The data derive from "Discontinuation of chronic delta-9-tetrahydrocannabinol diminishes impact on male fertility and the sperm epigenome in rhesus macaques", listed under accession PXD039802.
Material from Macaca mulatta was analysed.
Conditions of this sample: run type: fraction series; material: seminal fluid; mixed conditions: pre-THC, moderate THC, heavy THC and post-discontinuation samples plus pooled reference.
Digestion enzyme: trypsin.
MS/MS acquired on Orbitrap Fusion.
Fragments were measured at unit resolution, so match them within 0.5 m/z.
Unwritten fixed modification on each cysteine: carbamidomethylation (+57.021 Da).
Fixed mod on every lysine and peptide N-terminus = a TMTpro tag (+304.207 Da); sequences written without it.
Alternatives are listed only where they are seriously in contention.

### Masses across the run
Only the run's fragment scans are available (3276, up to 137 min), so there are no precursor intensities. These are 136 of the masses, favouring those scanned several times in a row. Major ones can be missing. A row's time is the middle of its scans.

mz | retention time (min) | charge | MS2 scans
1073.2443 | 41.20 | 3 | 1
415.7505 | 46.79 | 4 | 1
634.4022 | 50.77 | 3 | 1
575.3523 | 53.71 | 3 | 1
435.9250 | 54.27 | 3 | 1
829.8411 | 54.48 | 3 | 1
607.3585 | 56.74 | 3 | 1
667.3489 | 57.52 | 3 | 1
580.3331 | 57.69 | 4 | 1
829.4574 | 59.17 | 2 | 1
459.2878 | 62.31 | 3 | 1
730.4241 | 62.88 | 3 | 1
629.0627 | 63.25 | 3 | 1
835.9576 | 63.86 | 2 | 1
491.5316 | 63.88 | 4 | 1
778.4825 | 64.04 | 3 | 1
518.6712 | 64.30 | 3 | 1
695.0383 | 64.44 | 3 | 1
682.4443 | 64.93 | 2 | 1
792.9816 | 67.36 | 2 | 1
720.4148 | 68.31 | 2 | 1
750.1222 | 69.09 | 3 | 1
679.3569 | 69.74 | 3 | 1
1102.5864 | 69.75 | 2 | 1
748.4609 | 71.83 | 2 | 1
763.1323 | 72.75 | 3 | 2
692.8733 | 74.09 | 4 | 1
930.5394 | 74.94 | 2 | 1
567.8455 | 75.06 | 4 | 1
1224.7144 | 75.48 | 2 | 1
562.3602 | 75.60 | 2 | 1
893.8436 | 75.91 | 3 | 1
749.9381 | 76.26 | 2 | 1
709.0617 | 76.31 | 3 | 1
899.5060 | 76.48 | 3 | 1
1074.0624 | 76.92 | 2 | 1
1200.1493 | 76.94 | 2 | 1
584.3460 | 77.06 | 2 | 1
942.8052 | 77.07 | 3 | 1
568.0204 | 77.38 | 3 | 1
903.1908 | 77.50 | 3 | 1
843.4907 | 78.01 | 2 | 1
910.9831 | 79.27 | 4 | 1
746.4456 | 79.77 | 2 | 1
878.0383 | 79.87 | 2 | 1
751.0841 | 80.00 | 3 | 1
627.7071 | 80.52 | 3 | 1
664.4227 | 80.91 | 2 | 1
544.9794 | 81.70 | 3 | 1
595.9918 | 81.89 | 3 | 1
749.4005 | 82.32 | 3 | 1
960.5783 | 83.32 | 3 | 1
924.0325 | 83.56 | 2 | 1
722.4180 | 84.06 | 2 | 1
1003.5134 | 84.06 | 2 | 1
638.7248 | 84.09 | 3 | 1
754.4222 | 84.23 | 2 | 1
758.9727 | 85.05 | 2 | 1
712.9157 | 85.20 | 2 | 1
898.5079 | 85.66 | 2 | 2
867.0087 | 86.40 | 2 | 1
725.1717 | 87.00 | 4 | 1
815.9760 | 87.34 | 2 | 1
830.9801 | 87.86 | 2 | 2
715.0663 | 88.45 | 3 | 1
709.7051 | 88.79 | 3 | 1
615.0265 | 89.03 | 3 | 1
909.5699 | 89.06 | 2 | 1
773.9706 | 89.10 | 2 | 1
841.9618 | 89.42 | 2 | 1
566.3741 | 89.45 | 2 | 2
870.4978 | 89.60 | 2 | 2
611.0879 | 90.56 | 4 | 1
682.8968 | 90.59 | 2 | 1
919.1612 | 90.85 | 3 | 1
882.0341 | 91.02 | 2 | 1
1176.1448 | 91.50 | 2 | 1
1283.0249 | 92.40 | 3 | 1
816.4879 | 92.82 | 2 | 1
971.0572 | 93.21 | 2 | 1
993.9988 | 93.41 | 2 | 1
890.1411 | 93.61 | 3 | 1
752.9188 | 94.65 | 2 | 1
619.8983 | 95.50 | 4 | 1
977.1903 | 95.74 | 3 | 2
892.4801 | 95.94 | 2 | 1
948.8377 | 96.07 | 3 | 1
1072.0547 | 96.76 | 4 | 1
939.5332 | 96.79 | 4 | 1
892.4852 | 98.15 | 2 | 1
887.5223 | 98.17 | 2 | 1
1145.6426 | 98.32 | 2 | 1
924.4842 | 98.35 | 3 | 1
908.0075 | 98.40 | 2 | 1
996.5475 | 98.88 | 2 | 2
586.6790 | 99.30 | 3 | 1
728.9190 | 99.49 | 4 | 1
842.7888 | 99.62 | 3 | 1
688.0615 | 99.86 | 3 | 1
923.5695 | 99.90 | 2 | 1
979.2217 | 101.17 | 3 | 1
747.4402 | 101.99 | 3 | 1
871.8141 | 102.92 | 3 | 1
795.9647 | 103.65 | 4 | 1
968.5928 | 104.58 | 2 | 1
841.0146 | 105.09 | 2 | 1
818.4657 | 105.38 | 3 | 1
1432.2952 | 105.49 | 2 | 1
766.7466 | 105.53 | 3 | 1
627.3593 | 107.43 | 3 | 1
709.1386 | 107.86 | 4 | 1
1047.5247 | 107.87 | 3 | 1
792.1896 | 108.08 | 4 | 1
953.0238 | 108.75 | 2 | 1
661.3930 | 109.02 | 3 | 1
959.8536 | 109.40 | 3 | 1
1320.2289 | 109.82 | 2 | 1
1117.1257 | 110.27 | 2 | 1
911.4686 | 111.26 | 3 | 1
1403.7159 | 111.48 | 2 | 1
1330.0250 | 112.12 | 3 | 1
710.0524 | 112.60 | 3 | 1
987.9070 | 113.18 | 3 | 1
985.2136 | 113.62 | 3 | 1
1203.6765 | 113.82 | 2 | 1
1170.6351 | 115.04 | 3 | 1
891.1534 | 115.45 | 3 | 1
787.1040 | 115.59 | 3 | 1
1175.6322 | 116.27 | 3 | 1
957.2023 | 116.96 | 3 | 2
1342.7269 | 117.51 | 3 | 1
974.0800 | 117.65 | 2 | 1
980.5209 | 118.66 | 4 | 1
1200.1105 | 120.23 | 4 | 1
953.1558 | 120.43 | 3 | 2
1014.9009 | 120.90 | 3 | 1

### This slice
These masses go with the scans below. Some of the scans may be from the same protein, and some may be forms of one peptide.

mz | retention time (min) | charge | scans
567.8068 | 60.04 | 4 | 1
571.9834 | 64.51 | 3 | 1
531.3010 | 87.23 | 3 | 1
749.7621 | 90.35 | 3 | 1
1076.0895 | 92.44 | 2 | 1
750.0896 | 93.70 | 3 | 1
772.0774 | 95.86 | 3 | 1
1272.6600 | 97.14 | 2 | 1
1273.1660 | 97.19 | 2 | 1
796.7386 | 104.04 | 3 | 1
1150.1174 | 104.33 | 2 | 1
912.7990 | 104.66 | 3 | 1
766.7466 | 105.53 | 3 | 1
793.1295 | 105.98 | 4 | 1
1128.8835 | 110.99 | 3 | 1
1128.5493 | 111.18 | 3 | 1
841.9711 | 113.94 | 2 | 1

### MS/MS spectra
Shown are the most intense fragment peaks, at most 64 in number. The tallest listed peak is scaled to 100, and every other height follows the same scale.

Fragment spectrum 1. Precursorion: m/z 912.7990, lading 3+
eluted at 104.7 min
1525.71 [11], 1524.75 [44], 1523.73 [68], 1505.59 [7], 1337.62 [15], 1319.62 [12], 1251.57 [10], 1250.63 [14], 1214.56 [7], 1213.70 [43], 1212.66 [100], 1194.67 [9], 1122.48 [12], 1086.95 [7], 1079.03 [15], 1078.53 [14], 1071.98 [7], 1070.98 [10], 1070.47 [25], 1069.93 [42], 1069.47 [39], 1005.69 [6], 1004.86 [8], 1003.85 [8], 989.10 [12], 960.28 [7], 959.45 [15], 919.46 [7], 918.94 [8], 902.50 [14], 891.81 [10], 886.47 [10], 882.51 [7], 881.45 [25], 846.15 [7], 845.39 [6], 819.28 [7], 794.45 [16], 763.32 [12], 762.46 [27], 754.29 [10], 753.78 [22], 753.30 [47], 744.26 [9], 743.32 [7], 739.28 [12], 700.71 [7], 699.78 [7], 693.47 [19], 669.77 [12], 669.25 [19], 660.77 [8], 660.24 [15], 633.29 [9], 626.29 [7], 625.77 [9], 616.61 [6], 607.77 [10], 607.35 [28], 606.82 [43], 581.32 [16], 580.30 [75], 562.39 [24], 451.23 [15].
Top hit: none found

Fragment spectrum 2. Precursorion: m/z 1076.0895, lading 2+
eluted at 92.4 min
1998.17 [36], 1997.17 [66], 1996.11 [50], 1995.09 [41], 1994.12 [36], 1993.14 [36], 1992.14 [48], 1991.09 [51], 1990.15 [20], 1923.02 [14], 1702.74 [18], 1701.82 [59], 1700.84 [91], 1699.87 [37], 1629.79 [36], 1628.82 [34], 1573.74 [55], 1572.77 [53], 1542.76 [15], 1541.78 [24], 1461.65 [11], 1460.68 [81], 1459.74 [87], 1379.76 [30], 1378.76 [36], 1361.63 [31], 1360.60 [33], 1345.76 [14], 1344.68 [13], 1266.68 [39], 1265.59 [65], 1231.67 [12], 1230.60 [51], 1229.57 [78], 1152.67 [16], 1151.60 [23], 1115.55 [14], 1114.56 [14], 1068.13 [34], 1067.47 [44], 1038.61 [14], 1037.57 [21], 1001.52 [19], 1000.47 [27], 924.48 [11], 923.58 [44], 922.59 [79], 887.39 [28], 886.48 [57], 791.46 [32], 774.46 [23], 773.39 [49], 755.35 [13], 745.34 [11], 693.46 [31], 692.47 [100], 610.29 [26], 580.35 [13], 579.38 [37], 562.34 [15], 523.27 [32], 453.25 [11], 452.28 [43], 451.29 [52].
Top hit: FASYINNDMVLQK
Match confidence: confident, 99%
Competing matches: none in contention
Source protein: Sialate O-acetylesterase (EGK_07044, G7NCV8)
Fragment ions: 451.29 is y1, 523.27 is b2, 562.34 is y2-NH3, 579.38 is y2, 580.35 is y2 M+1, 610.29 is b3, 692.47 is y3, 693.46 is y3 M+1, 745.34 is a4, 755.35 is b4-H2O, 773.39 is b4, 791.46 is y4, 886.48 is b5, 887.39 is b5 M+1, 922.59 is y5, 923.58 is y5 M+1, 1000.47 is b6, 1001.52 is b6 M+1, 1037.57 is y6, 1038.61 is y6 M+1, 1114.56 is b7, 1151.60 is y7, 1152.67 is y7 M+1, 1229.57 is b8, 1230.60 is b8 M+1, 1265.59 is y8, 1266.68 is y8 M+1, 1360.60 is b9, 1361.63 is b9 M+1, 1378.76 is y9, 1379.76 is y9 M+1, 1459.74 is b10, 1460.68 is b10 M+1, 1541.78 is y10, 1542.76 is y10 M+1, 1572.77 is b11, 1573.74 is b11 M+1, 1628.82 is y11, 1629.79 is y11 M+1, 1699.87 is y12, 1700.84 is b12, 1701.82 is b12 M+1

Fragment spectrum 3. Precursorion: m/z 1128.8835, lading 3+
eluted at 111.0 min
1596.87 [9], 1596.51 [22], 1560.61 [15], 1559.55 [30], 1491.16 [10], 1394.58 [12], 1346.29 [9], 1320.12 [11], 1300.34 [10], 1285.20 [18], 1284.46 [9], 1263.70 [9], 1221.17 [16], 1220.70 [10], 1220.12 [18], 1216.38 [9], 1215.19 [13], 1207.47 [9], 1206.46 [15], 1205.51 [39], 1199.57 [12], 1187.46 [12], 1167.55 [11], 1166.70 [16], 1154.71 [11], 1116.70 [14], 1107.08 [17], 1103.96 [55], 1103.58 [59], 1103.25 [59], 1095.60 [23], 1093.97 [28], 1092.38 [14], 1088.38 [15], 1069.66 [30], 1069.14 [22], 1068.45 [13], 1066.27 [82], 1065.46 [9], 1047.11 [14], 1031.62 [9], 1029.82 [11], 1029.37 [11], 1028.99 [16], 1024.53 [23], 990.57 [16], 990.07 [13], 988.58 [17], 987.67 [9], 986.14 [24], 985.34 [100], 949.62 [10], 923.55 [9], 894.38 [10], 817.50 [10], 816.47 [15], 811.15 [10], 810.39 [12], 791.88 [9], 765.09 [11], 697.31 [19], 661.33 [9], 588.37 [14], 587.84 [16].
Top hit: VLWLGDCDMSDSSCSSLAATLLANHSLR via the M+1 peak
Match confidence: fairly confident, 90%
Competing matches: none in contention
Source protein: Ribonuclease inhibitor (LOC720791, F7CA88)
Fragment ions: 697.31 is y6, 810.39 is y7, 816.47 is b4, 817.50 is b4 M+1, 894.38 is y17²⁺ or y25³⁺, 923.55 is y8, 988.58 is b6, 1024.53 is y9, 1095.60 is y10, 1166.70 is y11, 1167.55 is y11 M+1, 1263.70 is b8, 1284.46 is y24²⁺, 1394.58 is b9, 1491.16 is y27²⁺

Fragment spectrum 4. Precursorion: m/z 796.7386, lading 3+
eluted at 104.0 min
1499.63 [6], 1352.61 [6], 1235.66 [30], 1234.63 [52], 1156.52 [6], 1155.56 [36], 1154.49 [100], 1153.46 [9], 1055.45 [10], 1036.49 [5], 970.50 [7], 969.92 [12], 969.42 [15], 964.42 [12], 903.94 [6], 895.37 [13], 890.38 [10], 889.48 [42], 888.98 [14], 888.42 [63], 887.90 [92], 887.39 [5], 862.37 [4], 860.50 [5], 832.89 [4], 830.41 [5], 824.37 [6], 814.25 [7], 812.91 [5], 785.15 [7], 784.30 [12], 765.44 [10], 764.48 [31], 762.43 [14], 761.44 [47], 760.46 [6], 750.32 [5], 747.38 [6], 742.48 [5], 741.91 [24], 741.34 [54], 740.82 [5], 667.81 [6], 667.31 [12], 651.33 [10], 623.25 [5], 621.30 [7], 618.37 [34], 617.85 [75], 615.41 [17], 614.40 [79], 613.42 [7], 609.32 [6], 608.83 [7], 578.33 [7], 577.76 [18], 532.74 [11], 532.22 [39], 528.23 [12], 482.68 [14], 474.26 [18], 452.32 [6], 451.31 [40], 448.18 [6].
Top hit: DCAIMCVPTFQFYK
Match confidence: confident, 99%
Competing matches: none in contention
Source protein: Thioredoxin domain-containing protein 2 (TXNDC2, A0A5F8A4P9)
Fragment ions: 451.31 is y1, 452.32 is y1 M+1, 528.23 is b6²⁺, 577.76 is b7²⁺, 608.83 is y7-H2O²⁺, 614.40 is y2, 615.41 is y2 M+1, 617.85 is y7²⁺, 623.25 is a3, 651.33 is b3, 667.31 is y8²⁺, 741.34 is b10-H2O²⁺, 750.32 is b10²⁺, 761.44 is y3, 762.43 is y3 M+1, 764.48 is b4, 765.44 is b4 M+1, 812.91 is y10²⁺, 860.50 is y11-H2O²⁺, 887.90 is b12²⁺, 889.48 is y4, 890.38 is y4 M+1, 895.37 is b5, 969.42 is b13²⁺, 1036.49 is y5, 1055.45 is b6, 1154.49 is b7, 1155.56 is b7 M+1, 1234.63 is y7, 1235.66 is y7 M+1, 1352.61 is b9, 1499.63 is b10

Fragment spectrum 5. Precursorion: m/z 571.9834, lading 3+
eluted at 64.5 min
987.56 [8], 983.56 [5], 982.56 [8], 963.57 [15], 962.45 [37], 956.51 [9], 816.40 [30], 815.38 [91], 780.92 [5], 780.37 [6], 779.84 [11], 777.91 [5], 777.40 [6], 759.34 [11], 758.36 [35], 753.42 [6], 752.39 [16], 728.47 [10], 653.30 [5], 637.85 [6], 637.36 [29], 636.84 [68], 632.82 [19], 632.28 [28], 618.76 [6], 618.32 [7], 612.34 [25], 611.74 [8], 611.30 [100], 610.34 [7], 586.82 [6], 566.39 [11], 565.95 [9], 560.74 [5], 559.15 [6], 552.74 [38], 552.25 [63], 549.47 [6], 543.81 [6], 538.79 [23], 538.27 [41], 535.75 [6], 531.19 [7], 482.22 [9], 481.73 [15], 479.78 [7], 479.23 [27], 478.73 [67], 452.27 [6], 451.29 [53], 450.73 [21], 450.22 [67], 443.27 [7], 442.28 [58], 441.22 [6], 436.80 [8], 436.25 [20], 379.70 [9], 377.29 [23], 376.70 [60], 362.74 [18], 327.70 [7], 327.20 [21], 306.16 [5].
Top hit: HPNVFGFCK
Match confidence: confident, 99%
Competing matches: none in contention
Source protein: Histidine-rich glycoprotein (HRG, F6ZZL9)
Fragment ions: 306.16 is y2²⁺, 327.20 is b3²⁺, 376.70 is b4²⁺, 379.70 is y3²⁺, 441.22 is b5-H2O²⁺, 442.28 is b1, 443.27 is b1 M+1, 450.22 is b5²⁺, 451.29 is y1, 452.27 is y1 M+1, 478.73 is b6²⁺, 481.73 is y5²⁺, 531.19 is y6²⁺, 552.25 is b7²⁺, 565.95 is p-H2O³⁺, 611.30 is y2, 632.28 is b8²⁺, 636.84 is y8²⁺, 653.30 is b3, 752.39 is b4, 753.42 is b4 M+1, 758.36 is y3, 759.34 is y3 M+1, 815.38 is y4, 816.40 is y4 M+1, 956.51 is b6, 962.45 is y5, 963.57 is y5 M+1

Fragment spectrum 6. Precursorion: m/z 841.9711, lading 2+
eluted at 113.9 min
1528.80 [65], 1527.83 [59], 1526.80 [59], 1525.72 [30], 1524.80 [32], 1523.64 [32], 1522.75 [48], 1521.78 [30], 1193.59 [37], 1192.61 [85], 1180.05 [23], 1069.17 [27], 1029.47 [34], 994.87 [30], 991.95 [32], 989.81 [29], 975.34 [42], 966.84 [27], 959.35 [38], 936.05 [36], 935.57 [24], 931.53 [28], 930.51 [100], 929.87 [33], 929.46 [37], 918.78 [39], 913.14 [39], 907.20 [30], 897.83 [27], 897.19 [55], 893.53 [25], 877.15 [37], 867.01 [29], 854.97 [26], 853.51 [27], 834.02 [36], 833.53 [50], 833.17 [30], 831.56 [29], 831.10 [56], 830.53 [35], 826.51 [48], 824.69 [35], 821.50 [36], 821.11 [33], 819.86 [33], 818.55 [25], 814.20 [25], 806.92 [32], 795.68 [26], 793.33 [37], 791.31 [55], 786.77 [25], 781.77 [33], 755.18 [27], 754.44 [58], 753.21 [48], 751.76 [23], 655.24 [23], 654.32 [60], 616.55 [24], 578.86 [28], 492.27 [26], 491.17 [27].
Top hit: unknown

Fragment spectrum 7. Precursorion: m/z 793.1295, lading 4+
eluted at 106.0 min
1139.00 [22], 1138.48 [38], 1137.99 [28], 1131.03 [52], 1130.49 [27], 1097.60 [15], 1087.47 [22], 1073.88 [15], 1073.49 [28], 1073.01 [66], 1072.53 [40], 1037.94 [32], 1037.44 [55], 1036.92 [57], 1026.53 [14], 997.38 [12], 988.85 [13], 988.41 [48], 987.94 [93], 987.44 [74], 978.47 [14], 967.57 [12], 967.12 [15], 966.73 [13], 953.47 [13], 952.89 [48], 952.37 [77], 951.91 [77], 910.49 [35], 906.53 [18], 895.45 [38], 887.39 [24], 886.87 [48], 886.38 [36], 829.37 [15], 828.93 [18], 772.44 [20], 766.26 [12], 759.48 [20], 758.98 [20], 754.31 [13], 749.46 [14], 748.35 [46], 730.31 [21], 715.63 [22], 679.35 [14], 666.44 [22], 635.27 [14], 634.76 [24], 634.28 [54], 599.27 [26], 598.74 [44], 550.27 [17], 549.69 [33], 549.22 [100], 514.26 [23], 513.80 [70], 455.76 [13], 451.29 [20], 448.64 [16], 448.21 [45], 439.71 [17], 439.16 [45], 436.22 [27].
Top hit: MPNTFMAVAMDLCDRDSPFGSIHPR
Match confidence: confident, 99%
Competing matches: none in contention
Source protein: Sialate O-acetylesterase (EGK_07044, G7NCV8)
Fragment ions: 436.22 is b1, 666.44 is y6, 715.63 is y19³⁺, 730.31 is b4-H2O, 748.35 is b4, 749.46 is b4 M+1, 772.44 is y13²⁺, 828.93 is y14²⁺, 886.87 is y15²⁺, 895.45 is b5, 910.49 is y8, 952.37 is y16²⁺, 987.94 is y17²⁺, 997.38 is y9, 1026.53 is b6, 1036.92 is y18²⁺, 1072.53 is y19²⁺, 1087.47 is b16²⁺, 1097.60 is b7, 1130.49 is b17²⁺, 1138.48 is y20²⁺

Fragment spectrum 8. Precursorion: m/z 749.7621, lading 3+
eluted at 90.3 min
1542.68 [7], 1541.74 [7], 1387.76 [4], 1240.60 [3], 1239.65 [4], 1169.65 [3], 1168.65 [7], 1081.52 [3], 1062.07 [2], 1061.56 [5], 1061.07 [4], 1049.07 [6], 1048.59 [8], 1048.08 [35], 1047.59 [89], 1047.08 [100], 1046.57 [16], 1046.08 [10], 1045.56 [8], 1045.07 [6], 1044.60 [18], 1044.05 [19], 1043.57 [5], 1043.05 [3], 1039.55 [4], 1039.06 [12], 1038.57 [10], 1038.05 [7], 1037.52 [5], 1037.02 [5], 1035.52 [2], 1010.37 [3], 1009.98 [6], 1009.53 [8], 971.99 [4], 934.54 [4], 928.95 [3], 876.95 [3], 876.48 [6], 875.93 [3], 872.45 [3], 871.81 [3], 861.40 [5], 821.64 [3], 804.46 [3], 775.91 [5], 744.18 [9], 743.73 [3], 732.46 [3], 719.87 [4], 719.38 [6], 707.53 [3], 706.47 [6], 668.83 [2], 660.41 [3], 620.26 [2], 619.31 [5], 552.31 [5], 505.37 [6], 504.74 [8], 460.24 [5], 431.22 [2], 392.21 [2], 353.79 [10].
Top hit: SLNNQFASFIDKVR
Match confidence: fairly confident, 90%
Competing matches: none in contention
Source protein: Keratin, type II cytoskeletal 1 (KRT1, P04264, Homo sapiens) (or a close relative), a common contaminant
Fragment ions: 353.79 is y3²⁺, 392.21 is b1, 504.74 is b6²⁺, 505.37 is b2, 619.31 is b3, 706.47 is y3, 707.53 is y3 M+1, 744.18 is p-H2O³⁺, 804.46 is y4-NH3, 821.64 is y4, 861.40 is b5, 934.54 is y5, 1037.02 is b13²⁺, 1061.56 is b7-H2O, 1081.52 is y6, 1168.65 is y7, 1169.65 is y7 M+1, 1239.65 is y8, 1240.60 is y8 M+1, 1541.74 is b11, 1542.68 is b11 M+1

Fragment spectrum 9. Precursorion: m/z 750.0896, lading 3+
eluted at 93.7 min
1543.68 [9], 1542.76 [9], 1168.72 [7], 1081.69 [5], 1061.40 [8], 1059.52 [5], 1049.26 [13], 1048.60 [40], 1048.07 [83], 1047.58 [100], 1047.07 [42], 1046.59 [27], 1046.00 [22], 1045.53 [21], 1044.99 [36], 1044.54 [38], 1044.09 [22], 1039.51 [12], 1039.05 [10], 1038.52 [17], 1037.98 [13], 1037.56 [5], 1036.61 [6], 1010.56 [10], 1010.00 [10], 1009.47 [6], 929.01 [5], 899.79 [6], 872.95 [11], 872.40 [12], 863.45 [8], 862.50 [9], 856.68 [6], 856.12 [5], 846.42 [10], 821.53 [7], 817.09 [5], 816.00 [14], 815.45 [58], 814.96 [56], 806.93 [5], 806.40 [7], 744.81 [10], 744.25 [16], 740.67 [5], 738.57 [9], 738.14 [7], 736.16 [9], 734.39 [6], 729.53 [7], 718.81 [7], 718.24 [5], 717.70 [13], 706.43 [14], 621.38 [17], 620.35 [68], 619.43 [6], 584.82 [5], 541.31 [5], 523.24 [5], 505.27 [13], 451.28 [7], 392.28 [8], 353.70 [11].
Top hit: SLNN(deam)QFASFIDKVR
Match confidence: tentative, 50%
Competing matches: SLN(deam)NQFASFIDKVR, tentative, 45%
Source protein: Keratin, type II cytoskeletal 1 (KRT1, P04264, Homo sapiens) (or a close relative), a common contaminant
Fragment ions (first sequence): 353.70 is y3²⁺, 392.28 is b1, 505.27 is b2, 619.43 is b3, 620.35 is y8²⁺, 706.43 is y3, 734.39 is b4, 744.25 is p-H2O³⁺, 806.40 is y11-H2O²⁺, 815.45 is y11²⁺, 821.53 is y4, 862.50 is b5, 872.40 is y12²⁺, 929.01 is y13²⁺, 1009.47 is b6, 1037.98 is b13²⁺, 1081.69 is y6, 1168.72 is y7, 1542.76 is b11, 1543.68 is b11 M+1

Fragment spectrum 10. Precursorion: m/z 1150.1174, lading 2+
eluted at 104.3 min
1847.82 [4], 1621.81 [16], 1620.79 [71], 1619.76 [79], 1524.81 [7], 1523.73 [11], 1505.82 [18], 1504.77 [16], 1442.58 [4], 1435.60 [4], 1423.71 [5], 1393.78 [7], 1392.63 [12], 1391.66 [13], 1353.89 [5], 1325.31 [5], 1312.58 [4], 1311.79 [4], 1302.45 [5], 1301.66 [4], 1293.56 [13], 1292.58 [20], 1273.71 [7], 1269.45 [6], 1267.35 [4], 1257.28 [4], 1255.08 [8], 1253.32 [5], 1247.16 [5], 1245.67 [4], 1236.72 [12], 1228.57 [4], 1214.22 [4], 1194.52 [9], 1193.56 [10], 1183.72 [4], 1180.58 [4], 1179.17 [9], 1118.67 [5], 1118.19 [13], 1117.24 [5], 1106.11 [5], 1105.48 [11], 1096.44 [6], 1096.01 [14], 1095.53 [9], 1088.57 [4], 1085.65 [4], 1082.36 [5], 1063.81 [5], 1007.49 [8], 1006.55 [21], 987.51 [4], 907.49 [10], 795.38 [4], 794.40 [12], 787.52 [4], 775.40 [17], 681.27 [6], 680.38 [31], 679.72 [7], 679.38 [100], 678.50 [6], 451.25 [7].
Top hit: AHFDTWMVVLDPMK via the M+1 peak
Match confidence: confident, 99%
Competing matches: none in contention
Source protein: Sialate O-acetylesterase (EGK_07044, G7NCV8)
Fragment ions: 451.25 is y1, 679.38 is y3, 775.40 is b4, 794.40 is y4, 795.38 is y4 M+1, 907.49 is y5, 1006.55 is y6, 1007.49 is y6 M+1, 1088.57 is y7-NH3, 1105.48 is y7, 1193.56 is b7, 1194.52 is b7 M+1, 1236.72 is y8, 1292.58 is b8, 1293.56 is b8 M+1, 1391.66 is b9, 1392.63 is b9 M+1, 1504.77 is b10, 1505.82 is y10-H2O, 1523.73 is y10, 1524.81 is y10 M+1, 1619.76 is b11, 1620.79 is b11 M+1, 1847.82 is b13

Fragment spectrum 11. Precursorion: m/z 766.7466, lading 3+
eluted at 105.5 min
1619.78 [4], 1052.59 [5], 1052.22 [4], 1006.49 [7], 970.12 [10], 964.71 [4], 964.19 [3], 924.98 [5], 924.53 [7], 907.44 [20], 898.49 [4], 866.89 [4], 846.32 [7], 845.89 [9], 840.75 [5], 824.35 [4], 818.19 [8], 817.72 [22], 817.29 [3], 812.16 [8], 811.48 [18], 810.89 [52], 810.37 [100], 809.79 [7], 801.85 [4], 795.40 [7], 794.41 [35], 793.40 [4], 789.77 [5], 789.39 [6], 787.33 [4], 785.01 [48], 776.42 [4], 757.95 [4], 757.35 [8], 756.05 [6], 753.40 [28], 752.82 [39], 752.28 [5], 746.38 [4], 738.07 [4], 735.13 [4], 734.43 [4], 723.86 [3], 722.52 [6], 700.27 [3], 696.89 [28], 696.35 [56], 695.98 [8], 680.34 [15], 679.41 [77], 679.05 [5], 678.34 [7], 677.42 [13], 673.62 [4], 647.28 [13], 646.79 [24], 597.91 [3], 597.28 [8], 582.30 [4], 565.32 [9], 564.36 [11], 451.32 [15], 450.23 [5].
Top hit: AHFDTWMVVLDPMK
Match confidence: confident, 99%
Competing matches: none in contention
Source protein: Sialate O-acetylesterase (EGK_07044, G7NCV8)
Fragment ions: 451.32 is y1, 564.36 is y2-H2O, 582.30 is y2, 597.28 is b7²⁺, 646.79 is b8²⁺, 679.41 is y3, 680.34 is y3 M+1, 696.35 is b9²⁺, 752.82 is b10²⁺, 757.35 is b4-H2O, 776.42 is y4-H2O, 794.41 is y4, 795.40 is y4 M+1, 810.37 is b11²⁺, 907.44 is y5, 924.53 is b13²⁺, 1006.49 is y6, 1619.78 is b11

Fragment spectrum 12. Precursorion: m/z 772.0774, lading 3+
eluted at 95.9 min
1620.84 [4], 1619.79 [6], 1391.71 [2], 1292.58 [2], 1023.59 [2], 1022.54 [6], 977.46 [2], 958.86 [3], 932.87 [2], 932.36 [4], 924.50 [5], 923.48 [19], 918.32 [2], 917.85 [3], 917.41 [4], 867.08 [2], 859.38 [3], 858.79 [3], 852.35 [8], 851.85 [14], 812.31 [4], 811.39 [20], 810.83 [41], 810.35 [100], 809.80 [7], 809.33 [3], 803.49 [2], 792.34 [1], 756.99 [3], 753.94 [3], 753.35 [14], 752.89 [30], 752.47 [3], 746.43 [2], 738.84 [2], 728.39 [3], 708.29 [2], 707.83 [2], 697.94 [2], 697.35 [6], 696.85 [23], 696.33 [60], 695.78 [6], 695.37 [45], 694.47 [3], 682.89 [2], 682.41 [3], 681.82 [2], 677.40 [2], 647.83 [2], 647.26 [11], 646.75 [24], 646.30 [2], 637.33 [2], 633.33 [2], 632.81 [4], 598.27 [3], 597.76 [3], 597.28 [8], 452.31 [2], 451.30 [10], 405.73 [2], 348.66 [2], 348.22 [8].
Against scan 11, this peptide measures about 15.99 Da heavier. Recurring here: scan 11's b7²⁺, b8²⁺, b9²⁺, b10²⁺, b11, b11²⁺ and y1. Moved by the same mass, divided by the ion's charge: that scan's b13²⁺ to 932.36, y3 to 695.37, y5 to 923.48, y6 to 1022.54.
Top hit: AHFDTWMVVLDPM(ox)K
Match confidence: confident, 99%
Competing matches: none in contention
Source protein: Sialate O-acetylesterase (EGK_07044, G7NCV8)
Fragment ions: 348.22 is a1 or y3²⁺, 451.30 is y1, 452.31 is y1 M+1, 597.28 is b7²⁺, 646.75 is b8²⁺, 677.40 is y3-H2O, 695.37 is y3, 696.33 is b9²⁺, 752.89 is b10²⁺, 810.83 is b11²⁺, 858.79 is b12²⁺, 923.48 is y5, 924.50 is y5 M+1, 932.36 is b13²⁺, 1022.54 is y6, 1023.59 is y6 M+1, 1292.58 is b8, 1391.71 is b9, 1619.79 is b11, 1620.84 is b11 M+1

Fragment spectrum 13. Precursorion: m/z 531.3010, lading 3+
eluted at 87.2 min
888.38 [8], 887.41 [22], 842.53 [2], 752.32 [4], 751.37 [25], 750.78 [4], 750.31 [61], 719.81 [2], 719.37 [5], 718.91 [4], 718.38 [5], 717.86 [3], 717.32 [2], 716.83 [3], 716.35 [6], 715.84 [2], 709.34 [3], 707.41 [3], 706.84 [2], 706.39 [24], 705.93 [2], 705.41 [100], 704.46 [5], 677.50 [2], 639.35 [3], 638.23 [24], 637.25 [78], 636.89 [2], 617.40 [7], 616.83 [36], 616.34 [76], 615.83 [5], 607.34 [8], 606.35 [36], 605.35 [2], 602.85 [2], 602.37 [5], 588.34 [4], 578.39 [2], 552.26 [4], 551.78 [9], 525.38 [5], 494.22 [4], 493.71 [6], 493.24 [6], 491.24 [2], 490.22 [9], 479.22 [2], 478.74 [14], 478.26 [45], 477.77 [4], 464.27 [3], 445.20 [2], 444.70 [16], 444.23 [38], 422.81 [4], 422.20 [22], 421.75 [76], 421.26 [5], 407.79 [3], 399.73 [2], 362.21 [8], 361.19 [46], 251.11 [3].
Top hit: TSIVHLFEWR
Match confidence: confident, 99%
Competing matches: none in contention
Source protein: Alpha-amylase (AMY2B, H9EX43)
Fragment ions: 361.19 is y2, 362.21 is y2 M+1, 421.75 is b5²⁺, 444.23 is y6²⁺, 478.26 is b6²⁺, 490.22 is y3, 491.24 is y3 M+1, 493.24 is b2, 493.71 is y7²⁺, 551.78 is b7²⁺, 578.39 is a3, 588.34 is b3-H2O, 606.35 is b3, 616.34 is b8²⁺, 637.25 is y4, 638.23 is y4 M+1, 705.41 is b4, 709.34 is b9²⁺, 750.31 is y5, 842.53 is b5, 887.41 is y6, 888.38 is y6 M+1

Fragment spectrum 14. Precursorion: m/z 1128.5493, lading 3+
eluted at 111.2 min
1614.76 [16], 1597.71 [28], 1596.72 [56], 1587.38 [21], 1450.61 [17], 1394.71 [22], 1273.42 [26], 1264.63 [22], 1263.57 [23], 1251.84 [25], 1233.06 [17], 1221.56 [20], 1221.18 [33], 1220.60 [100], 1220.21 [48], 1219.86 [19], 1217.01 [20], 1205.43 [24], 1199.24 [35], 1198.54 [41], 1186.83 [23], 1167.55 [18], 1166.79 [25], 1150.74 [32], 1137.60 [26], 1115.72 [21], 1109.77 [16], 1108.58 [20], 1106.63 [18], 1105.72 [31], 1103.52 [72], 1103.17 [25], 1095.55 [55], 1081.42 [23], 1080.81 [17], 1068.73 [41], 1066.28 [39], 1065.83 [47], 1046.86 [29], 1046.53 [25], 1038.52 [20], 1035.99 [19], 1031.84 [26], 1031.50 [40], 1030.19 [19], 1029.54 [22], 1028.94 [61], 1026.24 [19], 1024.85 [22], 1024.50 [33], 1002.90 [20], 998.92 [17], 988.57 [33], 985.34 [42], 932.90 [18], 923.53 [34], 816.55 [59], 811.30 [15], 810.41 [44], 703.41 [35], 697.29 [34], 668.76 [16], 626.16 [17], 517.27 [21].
Top hit: VLWLGDCDMSDSSCSSLAATLLANHSLR
Match confidence: confident, 99%
Competing matches: none in contention
Source protein: Ribonuclease inhibitor (LOC720791, F7CA88)
Fragment ions: 517.27 is b2, 626.16 is y5, 697.29 is y6, 703.41 is b3, 810.41 is y7, 811.30 is y7 M+1, 816.55 is b4, 923.53 is y8, 988.57 is b6, 1024.50 is y9, 1095.55 is y10, 1198.54 is y22²⁺, 1263.57 is b8, 1264.63 is b8 M+1, 1394.71 is b9, 1596.72 is b11, 1597.71 is b11 M+1

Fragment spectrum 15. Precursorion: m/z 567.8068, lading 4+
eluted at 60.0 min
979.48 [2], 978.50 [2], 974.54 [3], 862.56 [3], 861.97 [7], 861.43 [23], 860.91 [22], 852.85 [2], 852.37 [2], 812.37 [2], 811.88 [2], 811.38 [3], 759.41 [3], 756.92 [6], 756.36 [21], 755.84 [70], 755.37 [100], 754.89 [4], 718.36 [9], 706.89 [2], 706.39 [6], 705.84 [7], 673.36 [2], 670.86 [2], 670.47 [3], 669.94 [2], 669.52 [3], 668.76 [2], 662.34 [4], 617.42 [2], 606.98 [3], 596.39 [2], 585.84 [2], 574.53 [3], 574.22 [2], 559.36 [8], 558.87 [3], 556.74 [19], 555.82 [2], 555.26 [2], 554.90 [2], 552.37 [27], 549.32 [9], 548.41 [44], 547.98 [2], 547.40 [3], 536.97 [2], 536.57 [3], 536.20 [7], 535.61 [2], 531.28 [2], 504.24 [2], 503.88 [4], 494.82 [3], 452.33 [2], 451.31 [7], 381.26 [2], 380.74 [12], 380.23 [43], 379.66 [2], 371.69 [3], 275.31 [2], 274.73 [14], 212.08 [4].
Top hit: WHQTADFGYVPNPK
Match confidence: confident, 99%
Competing matches: none in contention
Source protein: Sialate O-acetylesterase (EGK_07044, G7NCV8)
Fragment ions: 274.73 is y2²⁺, 380.23 is y4²⁺, 451.31 is y1, 452.33 is y1 M+1, 548.41 is y2, 549.32 is y2 M+1, 662.34 is y3, 670.86 is y9²⁺, 705.84 is b9²⁺, 755.37 is b10²⁺, 759.41 is y4, 860.91 is b12²⁺

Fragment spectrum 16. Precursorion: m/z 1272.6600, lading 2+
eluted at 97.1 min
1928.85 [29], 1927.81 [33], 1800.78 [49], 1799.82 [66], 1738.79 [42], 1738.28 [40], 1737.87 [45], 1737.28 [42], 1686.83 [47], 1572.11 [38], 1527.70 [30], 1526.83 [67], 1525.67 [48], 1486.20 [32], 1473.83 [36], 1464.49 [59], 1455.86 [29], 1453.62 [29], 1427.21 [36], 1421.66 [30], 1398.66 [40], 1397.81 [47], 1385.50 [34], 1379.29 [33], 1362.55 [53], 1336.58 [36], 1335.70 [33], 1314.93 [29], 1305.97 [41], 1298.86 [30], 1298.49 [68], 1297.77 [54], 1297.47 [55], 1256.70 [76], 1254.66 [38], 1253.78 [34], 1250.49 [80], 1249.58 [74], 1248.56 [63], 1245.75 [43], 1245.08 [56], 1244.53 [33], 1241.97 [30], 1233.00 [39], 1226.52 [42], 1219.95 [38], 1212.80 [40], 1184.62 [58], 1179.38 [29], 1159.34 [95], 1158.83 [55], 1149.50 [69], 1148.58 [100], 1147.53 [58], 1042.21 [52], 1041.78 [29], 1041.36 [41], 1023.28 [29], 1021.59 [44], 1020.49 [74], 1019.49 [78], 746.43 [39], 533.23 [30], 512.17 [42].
Top hit: LSLQNCYLTGAGCGVLSGTLR
Match confidence: fairly confident, 90%
Competing matches: none in contention
Source protein: Ribonuclease inhibitor (LOC720791, F7CA88)
Fragment ions: 533.23 is y5, 746.43 is b4, 1019.49 is y10, 1147.53 is y12, 1248.56 is y13, 1397.81 is b9, 1398.66 is b9 M+1, 1525.67 is b11, 1799.82 is b14, 1800.78 is b14 M+1

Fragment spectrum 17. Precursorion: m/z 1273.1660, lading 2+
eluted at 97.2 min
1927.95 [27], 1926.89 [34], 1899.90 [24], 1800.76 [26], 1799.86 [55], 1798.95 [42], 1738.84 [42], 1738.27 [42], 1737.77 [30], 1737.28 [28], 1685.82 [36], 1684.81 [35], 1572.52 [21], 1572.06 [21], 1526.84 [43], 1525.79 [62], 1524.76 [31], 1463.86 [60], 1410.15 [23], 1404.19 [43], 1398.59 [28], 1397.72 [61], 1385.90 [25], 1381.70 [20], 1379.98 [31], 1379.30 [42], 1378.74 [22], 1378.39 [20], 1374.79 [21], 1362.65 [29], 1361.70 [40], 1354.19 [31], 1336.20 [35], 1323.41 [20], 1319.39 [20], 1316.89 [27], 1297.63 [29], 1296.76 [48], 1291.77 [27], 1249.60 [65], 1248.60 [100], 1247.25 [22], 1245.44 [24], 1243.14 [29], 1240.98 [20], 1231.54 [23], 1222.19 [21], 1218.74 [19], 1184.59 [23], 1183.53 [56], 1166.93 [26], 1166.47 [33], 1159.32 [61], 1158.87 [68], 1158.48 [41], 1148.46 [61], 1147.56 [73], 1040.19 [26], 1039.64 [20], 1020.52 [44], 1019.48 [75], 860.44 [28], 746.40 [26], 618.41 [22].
Top hit: LSLQNCYLTGAGCGVLSGTLR via the M+1 peak
Match confidence: fairly confident, 90%
Competing matches: none in contention
Source protein: Ribonuclease inhibitor (LOC720791, F7CA88)
Fragment ions: 618.41 is b3, 746.40 is b4, 860.44 is b5, 1019.48 is y10, 1147.56 is y12, 1148.46 is y12 M+1, 1166.47 is b7-NH3, 1183.53 is b7, 1184.59 is b7 M+1, 1231.54 is y13-NH3, 1248.60 is y13, 1249.60 is y13 M+1, 1296.76 is b8, 1297.63 is b8 M+1, 1361.70 is y14, 1362.65 is y14 M+1, 1397.72 is b9, 1398.59 is b9 M+1, 1524.76 is y15, 1525.79 is b11, 1526.84 is b11 M+1, 1684.81 is y16, 1685.82 is y16 M+1, 1798.95 is y17, 1799.86 is b14, 1800.76 is b14 M+1, 1926.89 is y18, 1927.95 is y18 M+1

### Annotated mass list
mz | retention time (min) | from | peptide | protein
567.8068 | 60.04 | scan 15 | WHQTADFGYVPNPK | Sialate O-acetylesterase (G7NCV8)
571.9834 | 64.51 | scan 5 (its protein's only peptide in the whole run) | HPNVFGFCK | HRG (rests on one peptide)
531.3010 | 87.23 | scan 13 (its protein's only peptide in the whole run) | TSIVHLFEWR | AMY2B (rests on one peptide)
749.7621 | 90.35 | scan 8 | SLNNQFASFIDKVR | KRT1 of Homo sapiens (or a close relative), a contaminant
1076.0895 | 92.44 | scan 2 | FASYINNDMVLQK | Sialate O-acetylesterase (G7NCV8)
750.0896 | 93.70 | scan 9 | SLNN(deam)QFASFIDKVR (site uncertain) | KRT1 of Homo sapiens (or a close relative), a contaminant
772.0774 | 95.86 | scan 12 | AHFDTWMVVLDPM(ox)K | Sialate O-acetylesterase (G7NCV8)
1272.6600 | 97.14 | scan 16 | LSLQNCYLTGAGCGVLSGTLR | Ribonuclease inhibitor (F7CA88)
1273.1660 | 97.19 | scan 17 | LSLQNCYLTGAGCGVLSGTLR via the M+1 peak | Ribonuclease inhibitor (F7CA88)
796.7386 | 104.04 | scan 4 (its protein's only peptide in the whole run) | DCAIMCVPTFQFYK | TXNDC2 (rests on one peptide)
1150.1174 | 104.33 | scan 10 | AHFDTWMVVLDPMK via the M+1 peak | Sialate O-acetylesterase (G7NCV8)
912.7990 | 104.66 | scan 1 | not assigned | -
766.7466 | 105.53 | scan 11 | AHFDTWMVVLDPMK | Sialate O-acetylesterase (G7NCV8)
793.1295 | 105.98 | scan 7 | MPNTFMAVAMDLCDRDSPFGSIHPR | Sialate O-acetylesterase (G7NCV8)
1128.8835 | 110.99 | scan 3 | VLWLGDCDMSDSSCSSLAATLLANHSLR via the M+1 peak | Ribonuclease inhibitor (F7CA88)
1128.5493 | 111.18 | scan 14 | VLWLGDCDMSDSSCSSLAATLLANHSLR | Ribonuclease inhibitor (F7CA88)
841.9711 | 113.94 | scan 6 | not assigned | -

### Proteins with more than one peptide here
- Scans 2, 7, 10, 11, 12 and 15: 4 peptides of Sialate O-acetylesterase (EGK_07044, G7NCV8). These scans cover residues 80-92, 129-142 and 393-431 of its 575 residues.
- Scans 3, 14, 16 and 17: 2 peptides of Ribonuclease inhibitor (LOC720791, F7CA88). These scans cover residues 85-105 and 369-396 of its 456 residues.